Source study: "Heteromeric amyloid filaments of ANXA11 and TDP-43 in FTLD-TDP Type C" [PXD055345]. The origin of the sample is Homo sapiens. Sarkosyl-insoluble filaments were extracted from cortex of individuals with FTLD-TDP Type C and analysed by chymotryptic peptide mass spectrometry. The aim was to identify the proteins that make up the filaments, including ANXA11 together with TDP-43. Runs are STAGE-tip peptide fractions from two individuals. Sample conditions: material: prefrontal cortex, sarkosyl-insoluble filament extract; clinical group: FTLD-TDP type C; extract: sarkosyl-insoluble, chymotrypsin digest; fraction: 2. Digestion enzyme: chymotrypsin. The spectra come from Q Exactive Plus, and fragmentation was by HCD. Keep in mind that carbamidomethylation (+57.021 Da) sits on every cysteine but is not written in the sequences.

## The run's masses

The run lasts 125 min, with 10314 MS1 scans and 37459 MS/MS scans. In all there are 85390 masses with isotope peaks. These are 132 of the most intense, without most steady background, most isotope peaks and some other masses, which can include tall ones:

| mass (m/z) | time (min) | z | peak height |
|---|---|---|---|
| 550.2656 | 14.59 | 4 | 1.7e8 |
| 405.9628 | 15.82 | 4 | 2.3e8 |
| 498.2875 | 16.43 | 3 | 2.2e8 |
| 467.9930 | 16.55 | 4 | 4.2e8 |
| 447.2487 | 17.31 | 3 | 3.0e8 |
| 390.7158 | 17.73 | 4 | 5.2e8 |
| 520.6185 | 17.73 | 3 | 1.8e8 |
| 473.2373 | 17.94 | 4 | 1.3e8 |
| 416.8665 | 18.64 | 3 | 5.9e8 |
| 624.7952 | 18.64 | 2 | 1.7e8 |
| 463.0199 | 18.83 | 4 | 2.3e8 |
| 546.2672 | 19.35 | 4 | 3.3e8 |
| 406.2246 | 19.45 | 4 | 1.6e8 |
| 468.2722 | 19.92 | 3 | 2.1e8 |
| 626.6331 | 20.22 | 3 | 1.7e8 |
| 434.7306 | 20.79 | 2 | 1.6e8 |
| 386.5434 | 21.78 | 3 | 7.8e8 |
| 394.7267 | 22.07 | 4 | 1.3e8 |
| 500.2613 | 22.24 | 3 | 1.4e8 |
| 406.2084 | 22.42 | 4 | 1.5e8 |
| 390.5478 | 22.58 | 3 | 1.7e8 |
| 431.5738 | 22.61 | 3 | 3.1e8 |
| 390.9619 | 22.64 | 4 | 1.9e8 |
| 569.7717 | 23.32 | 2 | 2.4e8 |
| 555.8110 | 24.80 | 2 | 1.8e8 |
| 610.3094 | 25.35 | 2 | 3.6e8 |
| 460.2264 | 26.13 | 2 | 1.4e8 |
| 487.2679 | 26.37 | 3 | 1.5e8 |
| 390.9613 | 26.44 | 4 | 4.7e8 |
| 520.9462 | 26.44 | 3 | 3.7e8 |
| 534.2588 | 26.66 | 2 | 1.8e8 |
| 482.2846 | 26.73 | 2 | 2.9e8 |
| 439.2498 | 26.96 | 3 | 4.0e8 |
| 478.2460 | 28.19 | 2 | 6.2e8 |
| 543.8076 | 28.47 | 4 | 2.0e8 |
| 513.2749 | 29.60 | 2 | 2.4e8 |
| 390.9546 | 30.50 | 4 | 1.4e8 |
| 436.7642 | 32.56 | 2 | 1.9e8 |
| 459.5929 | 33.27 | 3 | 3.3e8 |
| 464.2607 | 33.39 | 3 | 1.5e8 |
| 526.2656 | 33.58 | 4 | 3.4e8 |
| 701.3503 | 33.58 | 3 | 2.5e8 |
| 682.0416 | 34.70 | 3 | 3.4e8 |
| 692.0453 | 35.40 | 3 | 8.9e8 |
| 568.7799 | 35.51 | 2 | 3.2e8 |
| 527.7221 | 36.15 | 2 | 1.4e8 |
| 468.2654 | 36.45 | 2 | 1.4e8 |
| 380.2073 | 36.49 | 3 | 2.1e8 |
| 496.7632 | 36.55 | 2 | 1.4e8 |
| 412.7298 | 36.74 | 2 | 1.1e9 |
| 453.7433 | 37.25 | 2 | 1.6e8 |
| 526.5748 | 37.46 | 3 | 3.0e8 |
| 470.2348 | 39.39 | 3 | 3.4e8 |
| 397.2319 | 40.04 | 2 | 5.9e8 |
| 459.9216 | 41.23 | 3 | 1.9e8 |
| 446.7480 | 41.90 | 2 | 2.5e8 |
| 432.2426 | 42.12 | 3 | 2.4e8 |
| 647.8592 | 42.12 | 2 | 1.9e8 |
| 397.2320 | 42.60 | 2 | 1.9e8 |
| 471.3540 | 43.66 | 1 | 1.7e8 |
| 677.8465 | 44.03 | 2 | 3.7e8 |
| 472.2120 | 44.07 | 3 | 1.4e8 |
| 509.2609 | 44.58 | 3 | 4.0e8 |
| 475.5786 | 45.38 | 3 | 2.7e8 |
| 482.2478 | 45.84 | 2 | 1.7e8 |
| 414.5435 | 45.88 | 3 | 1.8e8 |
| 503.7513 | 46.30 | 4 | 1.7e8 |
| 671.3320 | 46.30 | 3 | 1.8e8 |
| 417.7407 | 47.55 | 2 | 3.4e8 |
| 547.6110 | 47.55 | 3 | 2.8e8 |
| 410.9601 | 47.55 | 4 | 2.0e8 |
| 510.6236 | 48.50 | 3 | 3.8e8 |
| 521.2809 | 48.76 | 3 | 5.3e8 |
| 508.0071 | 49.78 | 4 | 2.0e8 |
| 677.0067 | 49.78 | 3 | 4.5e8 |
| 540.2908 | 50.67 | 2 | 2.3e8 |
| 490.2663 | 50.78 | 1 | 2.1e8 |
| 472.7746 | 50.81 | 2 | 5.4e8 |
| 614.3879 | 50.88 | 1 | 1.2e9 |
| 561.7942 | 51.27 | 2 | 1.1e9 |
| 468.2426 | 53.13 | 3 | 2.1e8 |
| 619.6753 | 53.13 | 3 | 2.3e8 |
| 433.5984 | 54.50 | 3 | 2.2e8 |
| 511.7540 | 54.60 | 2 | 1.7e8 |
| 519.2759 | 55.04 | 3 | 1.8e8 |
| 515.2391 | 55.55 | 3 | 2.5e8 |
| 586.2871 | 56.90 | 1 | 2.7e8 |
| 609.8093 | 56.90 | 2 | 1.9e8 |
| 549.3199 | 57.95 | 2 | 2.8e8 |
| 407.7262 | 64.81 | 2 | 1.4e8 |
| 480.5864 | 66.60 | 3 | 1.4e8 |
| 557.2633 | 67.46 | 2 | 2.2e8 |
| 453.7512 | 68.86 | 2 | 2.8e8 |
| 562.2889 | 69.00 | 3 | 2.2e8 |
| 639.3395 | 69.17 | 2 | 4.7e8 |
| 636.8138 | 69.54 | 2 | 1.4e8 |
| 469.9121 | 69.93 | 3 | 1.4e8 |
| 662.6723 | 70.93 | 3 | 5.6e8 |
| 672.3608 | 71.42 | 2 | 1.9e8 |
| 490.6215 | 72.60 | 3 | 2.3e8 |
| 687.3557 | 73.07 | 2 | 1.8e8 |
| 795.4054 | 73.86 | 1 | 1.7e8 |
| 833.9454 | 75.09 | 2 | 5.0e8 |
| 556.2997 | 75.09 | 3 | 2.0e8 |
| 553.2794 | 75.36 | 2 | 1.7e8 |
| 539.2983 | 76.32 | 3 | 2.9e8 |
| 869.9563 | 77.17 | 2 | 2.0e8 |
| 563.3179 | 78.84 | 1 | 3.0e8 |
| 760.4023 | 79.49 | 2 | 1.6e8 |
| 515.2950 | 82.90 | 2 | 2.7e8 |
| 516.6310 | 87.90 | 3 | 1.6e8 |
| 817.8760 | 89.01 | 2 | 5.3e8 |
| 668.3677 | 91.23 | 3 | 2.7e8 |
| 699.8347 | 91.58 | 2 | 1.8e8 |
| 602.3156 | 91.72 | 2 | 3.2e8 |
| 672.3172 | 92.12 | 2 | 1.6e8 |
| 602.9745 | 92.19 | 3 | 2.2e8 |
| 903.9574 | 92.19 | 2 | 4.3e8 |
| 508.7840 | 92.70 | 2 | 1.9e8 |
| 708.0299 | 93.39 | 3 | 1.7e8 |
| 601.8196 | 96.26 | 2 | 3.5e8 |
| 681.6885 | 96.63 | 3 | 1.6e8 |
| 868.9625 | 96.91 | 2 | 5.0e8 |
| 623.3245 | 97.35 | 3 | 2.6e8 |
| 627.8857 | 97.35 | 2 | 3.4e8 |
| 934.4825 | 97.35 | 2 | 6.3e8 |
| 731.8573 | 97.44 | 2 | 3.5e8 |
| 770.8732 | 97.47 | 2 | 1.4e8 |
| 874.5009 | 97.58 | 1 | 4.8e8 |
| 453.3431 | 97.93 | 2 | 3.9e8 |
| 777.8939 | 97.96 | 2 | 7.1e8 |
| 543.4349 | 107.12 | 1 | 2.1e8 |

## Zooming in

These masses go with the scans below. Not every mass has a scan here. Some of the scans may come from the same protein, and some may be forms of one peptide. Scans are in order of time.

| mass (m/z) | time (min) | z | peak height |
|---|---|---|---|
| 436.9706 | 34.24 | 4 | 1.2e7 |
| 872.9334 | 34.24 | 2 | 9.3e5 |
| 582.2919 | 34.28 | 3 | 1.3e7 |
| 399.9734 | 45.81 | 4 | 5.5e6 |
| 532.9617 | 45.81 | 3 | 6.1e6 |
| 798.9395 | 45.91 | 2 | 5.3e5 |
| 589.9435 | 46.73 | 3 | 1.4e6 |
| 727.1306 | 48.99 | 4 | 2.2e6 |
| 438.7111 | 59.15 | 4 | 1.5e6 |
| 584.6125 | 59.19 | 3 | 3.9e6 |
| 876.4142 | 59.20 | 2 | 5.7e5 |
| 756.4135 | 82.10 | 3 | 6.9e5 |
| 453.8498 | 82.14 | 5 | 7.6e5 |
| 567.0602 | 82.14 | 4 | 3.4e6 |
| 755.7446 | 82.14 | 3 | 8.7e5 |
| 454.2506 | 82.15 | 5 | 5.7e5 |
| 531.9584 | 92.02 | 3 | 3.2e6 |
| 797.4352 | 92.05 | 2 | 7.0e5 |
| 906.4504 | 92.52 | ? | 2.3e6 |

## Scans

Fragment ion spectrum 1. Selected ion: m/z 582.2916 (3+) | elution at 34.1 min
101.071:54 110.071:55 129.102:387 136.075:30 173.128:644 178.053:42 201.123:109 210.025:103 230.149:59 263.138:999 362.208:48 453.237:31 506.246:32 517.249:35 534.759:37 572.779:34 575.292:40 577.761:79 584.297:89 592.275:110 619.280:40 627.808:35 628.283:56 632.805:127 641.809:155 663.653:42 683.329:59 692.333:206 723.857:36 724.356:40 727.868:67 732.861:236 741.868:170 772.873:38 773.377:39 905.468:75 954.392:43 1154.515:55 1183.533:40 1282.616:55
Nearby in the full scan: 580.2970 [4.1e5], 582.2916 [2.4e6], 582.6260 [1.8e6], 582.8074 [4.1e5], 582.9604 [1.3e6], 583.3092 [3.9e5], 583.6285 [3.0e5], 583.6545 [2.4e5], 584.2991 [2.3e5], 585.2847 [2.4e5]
Assignment: TVDGQRHSTGDTKVPF (prob. 0.90)
Fragment matches:
- 263.138: y2
- 173.128: a2
- 732.861: b14-H2O^2
- 692.333: b13^2
- 741.868: b14^2
- 201.123: b2
- 577.761: b11^2
- 683.329: b13-H2O^2
- 230.149: int(TK)
- 628.283: b12^2
- 110.071: H immonium
- 1154.515: b11
- 101.071: Q immonium
- 362.208: y3
- 619.280: b12-H2O^2
- 773.377: y14^2+i
- 772.873: y14^2

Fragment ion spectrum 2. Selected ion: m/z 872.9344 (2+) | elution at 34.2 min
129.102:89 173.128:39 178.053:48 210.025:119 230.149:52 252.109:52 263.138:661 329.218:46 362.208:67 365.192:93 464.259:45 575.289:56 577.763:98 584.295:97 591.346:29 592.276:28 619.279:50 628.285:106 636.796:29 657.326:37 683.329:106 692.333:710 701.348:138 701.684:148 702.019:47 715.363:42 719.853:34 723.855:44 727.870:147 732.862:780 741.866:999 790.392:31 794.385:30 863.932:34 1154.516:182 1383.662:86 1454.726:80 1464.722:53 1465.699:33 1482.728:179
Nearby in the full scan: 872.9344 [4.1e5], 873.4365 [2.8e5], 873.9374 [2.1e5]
The same neutral mass as scan 1, in a different charge state and at about the same time. Recurring here: that scan's b11, b11^2, b12^2, b13^2, b14^2, y2 and y3.
Assignment: TVDGQRHSTGDTKVPF (prob. 0.99)
Fragment matches:
- 741.866: b14^2
- 732.862: b14-H2O^2
- 692.333: b13^2
- 263.138: y2
- 1154.516: b11
- 1482.728: b14
- 628.285: b12^2
- 683.329: b13-H2O^2
- 577.763: b11^2
- 1383.662: b13
- 1454.726: a14
- 362.208: y3
- 1464.722: b14-H2O
- 230.149: int(TK)
- 619.279: b12-H2O^2
- 329.218: int(TKV)
- 715.363: y13^2
- 173.128: a2
- 657.326: b6
- 863.932: parent-H2O^2
- 1465.699: b14-NH3
- 790.392: b15^2
- 794.385: b7
- 591.346: y5

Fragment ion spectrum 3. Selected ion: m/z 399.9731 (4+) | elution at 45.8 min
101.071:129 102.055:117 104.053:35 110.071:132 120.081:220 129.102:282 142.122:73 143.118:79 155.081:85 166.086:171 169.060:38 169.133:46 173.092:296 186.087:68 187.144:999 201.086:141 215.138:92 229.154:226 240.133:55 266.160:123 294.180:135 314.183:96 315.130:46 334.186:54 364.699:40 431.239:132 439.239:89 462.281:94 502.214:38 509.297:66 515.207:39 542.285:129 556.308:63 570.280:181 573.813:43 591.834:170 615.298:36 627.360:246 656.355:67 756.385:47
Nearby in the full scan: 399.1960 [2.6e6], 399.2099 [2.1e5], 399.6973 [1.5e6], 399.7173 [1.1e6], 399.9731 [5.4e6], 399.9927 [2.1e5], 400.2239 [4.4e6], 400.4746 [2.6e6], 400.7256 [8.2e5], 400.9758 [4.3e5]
Assignment: TIAEGQEKIPVHKF (prob. 0.99)
Fragment matches:
- 187.144: a2
- 173.092: int(AE-CO)
- 627.360: y5
- 120.081: F immonium
- 166.086: y1
- 591.834: y10^2
- 201.086: int(AE)
- 294.180: y2
- 431.239: y3
- 110.071: H immonium
- 101.071: Q immonium
- 266.160: int(HK)
- 102.055: E immonium
- 314.183: y5^2
- 462.281: int(PVHK)
- 215.138: b2
- 186.087: int(GQ)
- 656.355: y11^2
- 334.186: int(PVH)
- 315.130: int(EGQ)

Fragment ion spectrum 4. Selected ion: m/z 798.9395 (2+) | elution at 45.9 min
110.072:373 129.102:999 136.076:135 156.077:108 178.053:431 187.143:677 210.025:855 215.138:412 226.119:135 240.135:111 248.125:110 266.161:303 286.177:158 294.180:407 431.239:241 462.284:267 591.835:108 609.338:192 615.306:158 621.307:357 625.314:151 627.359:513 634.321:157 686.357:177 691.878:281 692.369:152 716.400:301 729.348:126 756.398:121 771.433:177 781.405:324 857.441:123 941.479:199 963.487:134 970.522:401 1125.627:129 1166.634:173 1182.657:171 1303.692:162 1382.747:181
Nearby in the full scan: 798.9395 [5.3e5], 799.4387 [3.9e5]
The same neutral mass as scan 3, in a different charge state and at about the same time. Recurring here: scan 3's b2, y2, y3, y5 and y10^2.
Assignment: TIAEGQEKIPVHKF (prob. 0.99)
Fragment matches:
- 187.143: a2
- 627.359: y5
- 215.138: b2
- 294.180: y2
- 970.522: b9
- 110.072: H immonium
- 266.161: int(HK)
- 716.400: b13^2
- 691.878: y12^2
- 462.284: int(PVHK)
- 431.239: y3
- 1382.747: y12
- 1166.634: b11
- 1182.657: y10
- 1303.692: b12
- 286.177: b3
- 1125.627: y9
- 729.348: b7
- 857.441: b8
- 591.835: y10^2

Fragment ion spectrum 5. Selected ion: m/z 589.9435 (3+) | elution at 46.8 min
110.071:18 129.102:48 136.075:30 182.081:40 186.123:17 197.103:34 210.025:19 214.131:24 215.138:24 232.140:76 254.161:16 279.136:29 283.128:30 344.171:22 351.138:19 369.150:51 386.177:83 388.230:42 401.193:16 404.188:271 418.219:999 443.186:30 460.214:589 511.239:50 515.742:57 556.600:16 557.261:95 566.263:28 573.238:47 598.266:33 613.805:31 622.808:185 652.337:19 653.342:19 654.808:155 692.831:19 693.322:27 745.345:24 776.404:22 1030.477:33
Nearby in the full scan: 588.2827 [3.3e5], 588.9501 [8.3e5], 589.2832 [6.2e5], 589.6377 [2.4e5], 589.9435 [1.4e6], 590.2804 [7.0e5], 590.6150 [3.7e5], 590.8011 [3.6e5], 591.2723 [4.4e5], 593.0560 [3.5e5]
Assignment: RTSDPRLKECMDM(+15.99)L (prob. 0.60)
Fragment matches:
- 460.214: b4
- 622.808: y10-CH4SO^2
- 654.808: y10^2
- 557.261: b5
- 613.805: b10-NH3^2
- 443.186: b4-NH3
- 279.136: y2
- 215.138: y2-CH4SO
- 745.345: b12^2

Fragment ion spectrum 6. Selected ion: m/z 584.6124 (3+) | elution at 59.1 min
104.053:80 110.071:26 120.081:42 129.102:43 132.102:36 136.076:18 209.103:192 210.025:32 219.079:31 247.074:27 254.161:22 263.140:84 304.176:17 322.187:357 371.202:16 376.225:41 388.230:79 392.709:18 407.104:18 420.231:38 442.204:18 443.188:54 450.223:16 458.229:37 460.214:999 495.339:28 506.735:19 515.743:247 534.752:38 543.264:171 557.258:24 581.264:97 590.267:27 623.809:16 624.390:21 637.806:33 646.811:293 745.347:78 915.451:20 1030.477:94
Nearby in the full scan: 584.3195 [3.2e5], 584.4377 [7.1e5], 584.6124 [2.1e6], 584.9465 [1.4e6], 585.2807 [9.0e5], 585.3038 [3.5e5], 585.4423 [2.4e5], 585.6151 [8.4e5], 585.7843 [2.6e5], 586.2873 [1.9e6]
Assignment: RTSDPRLKECMDML (prob. 0.90)
Fragment matches:
- 460.214: b4
- 646.811: y10^2
- 263.140: y2
- 104.053: M immonium
- 745.347: b12^2
- 443.188: b4-NH3
- 132.102: y1
- 637.806: y10-H2O^2
- 219.079: int(MD-CO)
- 495.339: int(PRLK)
- 247.074: int(MD)
- 254.161: int(PR)
- 442.204: b4-H2O
- 407.104: int(CMD)

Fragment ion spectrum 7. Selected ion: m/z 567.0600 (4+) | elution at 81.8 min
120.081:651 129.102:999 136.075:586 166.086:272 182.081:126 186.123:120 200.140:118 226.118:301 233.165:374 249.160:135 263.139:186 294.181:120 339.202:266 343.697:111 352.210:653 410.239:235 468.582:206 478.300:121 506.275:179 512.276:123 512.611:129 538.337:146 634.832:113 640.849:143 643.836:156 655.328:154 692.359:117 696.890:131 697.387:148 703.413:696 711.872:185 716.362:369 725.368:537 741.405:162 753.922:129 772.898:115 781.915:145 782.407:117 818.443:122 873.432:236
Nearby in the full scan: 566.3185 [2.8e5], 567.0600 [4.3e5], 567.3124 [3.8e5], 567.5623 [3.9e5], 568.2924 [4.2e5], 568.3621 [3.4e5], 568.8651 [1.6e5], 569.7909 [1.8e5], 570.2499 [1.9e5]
Assignment: ESAKKQSGGKVADYIPQLAKF (prob. 0.90)
Fragment matches:
- 703.413: y6
- 352.210: y6^2
- 120.081: F immonium
- 136.075: Y immonium
- 725.368: b14^2
- 716.362: b14-H2O^2
- 226.118: int(PQ)
- 166.086: y1
- 339.202: int(IPQ)
- 873.432: b9
- 410.239: int(PQLA)
- 643.836: b13^2
- 655.328: b6-NH3
- 697.387: y12^2+i
- 538.337: int(PQLAK)
- 781.915: b15^2
- 696.890: y12^2
- 753.922: y14^2
- 478.300: y4
- 186.123: int(GK)
- 294.181: y2
- 200.140: int(AK)
- 772.898: b15-H2O^2
- 634.832: b13-H2O^2
- 343.697: y6-NH3^2

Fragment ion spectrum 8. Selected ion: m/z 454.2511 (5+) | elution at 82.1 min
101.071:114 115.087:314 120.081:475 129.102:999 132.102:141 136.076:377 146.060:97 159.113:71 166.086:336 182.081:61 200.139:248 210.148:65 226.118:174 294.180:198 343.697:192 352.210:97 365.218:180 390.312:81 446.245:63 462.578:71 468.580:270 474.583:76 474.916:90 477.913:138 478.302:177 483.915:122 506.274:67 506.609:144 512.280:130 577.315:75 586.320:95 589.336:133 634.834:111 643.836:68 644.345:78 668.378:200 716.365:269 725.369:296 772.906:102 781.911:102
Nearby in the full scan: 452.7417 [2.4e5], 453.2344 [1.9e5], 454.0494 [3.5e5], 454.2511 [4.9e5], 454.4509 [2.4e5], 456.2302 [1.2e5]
Assignment: ESAKKQSGGKVADYIPQLAKF as its M+2 isotope (prob. 0.90)
Fragment matches:
- 120.081: F immonium
- 136.076: Y immonium
- 166.086: y1
- 725.369: b14^2
- 716.365: b14-H2O^2
- 200.139: int(AK)
- 294.180: y2
- 343.697: y6-NH3^2
- 365.218: y3
- 478.302: y4
- 226.118: int(PQ)
- 589.336: y5-NH3
- 483.915: b14^3
- 101.071: Q immonium
- 634.834: b13-H2O^2
- 772.906: b15-H2O^2
- 781.911: b15^2
- 352.210: y6^2
- 586.320: b12^2
- 577.315: b12-H2O^2
- 643.836: b13^2

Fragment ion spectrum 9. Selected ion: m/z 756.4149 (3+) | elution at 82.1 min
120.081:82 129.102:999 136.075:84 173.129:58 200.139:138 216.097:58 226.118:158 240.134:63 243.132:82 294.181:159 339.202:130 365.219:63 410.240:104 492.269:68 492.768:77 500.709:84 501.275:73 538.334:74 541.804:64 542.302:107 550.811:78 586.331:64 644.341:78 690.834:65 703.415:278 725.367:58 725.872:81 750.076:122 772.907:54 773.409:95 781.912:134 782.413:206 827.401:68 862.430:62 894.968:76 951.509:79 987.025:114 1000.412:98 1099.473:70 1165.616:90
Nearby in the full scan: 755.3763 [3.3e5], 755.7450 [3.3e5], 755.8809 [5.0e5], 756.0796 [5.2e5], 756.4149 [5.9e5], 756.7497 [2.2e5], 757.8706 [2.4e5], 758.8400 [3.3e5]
Assignment: ESAKKQSGGKVADYIPQLAKF as its M+2 isotope (prob. 0.90)
Fragment matches:
- 703.415: y6
- 782.413: b15^2+i
- 294.181: y2
- 781.912: b15^2
- 339.202: int(IPQ)
- 750.076: parent-NH3^3
- 542.302: b11-NH3^2
- 410.240: int(PQLA)
- 773.409: b15-NH3^2
- 1165.616: y10
- 136.075: Y immonium
- 120.081: F immonium
- 725.872: b14^2+i
- 550.811: b11^2
- 492.768: b10-NH3^2
- 538.334: int(PQLAK)
- 501.275: b10^2
- 492.269: b10-H2O^2
- 586.331: b12^2
- 541.804: b11-H2O^2
- 365.219: y3
- 725.367: b14^2
- 772.907: b15-H2O^2

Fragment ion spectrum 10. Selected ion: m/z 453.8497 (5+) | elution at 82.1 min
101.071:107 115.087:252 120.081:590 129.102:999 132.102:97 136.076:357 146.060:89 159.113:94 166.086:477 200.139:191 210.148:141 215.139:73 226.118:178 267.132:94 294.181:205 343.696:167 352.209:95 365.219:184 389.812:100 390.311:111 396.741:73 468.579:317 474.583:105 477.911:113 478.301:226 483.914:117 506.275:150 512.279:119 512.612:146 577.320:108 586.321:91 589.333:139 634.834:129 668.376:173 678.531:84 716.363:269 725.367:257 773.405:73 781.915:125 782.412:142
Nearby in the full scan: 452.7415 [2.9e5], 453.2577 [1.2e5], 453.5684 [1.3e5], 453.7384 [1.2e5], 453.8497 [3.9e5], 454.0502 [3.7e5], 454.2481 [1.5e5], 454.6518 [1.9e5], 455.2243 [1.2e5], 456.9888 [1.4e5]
The same neutral mass as scan 7, at another charge and at about the same time. Recurring here: scan 7's b14^2, b15^2, y1, y2, y4 and y6^2.
Assignment: ESAKKQSGGKVADYIPQLAKF (prob. 0.90)
Fragment matches:
- 120.081: F immonium
- 166.086: y1
- 136.076: Y immonium
- 716.363: b14-H2O^2
- 725.367: b14^2
- 478.301: y4
- 294.181: y2
- 200.139: int(AK)
- 365.219: y3
- 226.118: int(PQ)
- 343.696: y6-NH3^2
- 782.412: b15^2+i
- 589.333: y5-NH3
- 634.834: b13-H2O^2
- 781.915: b15^2
- 483.914: b14^3
- 577.320: b12-H2O^2
- 101.071: Q immonium
- 352.209: y6^2
- 586.321: b12^2
- 773.405: b15-NH3^2

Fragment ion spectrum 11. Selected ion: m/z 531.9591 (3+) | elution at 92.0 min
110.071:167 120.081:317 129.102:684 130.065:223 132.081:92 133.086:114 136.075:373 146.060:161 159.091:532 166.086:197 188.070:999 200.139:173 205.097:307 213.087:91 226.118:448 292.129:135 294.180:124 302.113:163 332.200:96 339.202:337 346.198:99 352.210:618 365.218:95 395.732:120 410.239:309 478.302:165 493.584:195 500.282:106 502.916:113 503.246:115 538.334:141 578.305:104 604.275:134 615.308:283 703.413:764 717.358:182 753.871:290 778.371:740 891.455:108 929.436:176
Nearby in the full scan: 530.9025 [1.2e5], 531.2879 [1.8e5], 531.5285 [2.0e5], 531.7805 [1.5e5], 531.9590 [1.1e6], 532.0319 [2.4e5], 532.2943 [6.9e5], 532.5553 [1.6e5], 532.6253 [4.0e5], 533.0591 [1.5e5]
Compared with scan 7, the neutral mass is about 671.36 Da lighter. The peaks in common include scan 7's y1, y2, y4, y6 and y6^2.
Assignment: SGGKVADYIPQLAKF (prob. 0.99)
Fragment matches:
- 703.413: y6
- 778.371: b8
- 352.210: y6^2
- 136.075: Y immonium
- 339.202: int(IPQ)
- 120.081: F immonium
- 410.239: int(PQLA)
- 615.308: b7
- 166.086: y1
- 478.302: y4
- 538.334: int(PQLAK)
- 294.180: y2
- 891.455: b9
- 500.282: b6
- 365.218: y3

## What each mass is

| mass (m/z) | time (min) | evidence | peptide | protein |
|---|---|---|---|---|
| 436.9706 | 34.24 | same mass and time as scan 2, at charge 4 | TVDGQRHSTGDTKVPF | GLS |
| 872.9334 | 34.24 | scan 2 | TVDGQRHSTGDTKVPF | GLS |
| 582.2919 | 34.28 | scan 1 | TVDGQRHSTGDTKVPF | GLS |
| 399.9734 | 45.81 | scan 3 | TIAEGQEKIPVHKF | GLS |
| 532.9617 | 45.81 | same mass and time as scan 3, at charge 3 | TIAEGQEKIPVHKF | GLS |
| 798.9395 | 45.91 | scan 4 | TIAEGQEKIPVHKF | GLS |
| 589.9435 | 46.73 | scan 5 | RTSDPRLKECMDM(+15.99)L (uncertain) | GLS, if the peptide is right |
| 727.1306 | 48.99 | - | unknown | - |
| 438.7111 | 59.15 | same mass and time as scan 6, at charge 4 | RTSDPRLKECMDML | GLS |
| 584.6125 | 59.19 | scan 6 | RTSDPRLKECMDML | GLS |
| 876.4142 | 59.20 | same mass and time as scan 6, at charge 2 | RTSDPRLKECMDML | GLS |
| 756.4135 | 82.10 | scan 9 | ESAKKQSGGKVADYIPQLAKF as its M+2 isotope | GLS |
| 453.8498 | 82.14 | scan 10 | ESAKKQSGGKVADYIPQLAKF | GLS |
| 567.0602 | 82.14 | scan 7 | ESAKKQSGGKVADYIPQLAKF | GLS |
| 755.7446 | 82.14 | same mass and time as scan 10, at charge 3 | ESAKKQSGGKVADYIPQLAKF | GLS |
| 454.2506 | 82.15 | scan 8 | ESAKKQSGGKVADYIPQLAKF as its M+2 isotope | GLS |
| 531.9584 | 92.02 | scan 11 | SGGKVADYIPQLAKF | GLS |
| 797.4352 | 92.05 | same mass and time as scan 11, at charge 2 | SGGKVADYIPQLAKF | GLS |
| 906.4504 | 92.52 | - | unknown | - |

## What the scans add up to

- Scans 1, 2, 3, 4, 6, 7, 8, 9, 10 and 11: 5 peptides of Glutaminase kidney isoform, mitochondrial (GLS, O94925). These scans cover residues 146-159, 169-182, 236-256 and 267-282 of its 669 residues. Scan 5 may belong here too.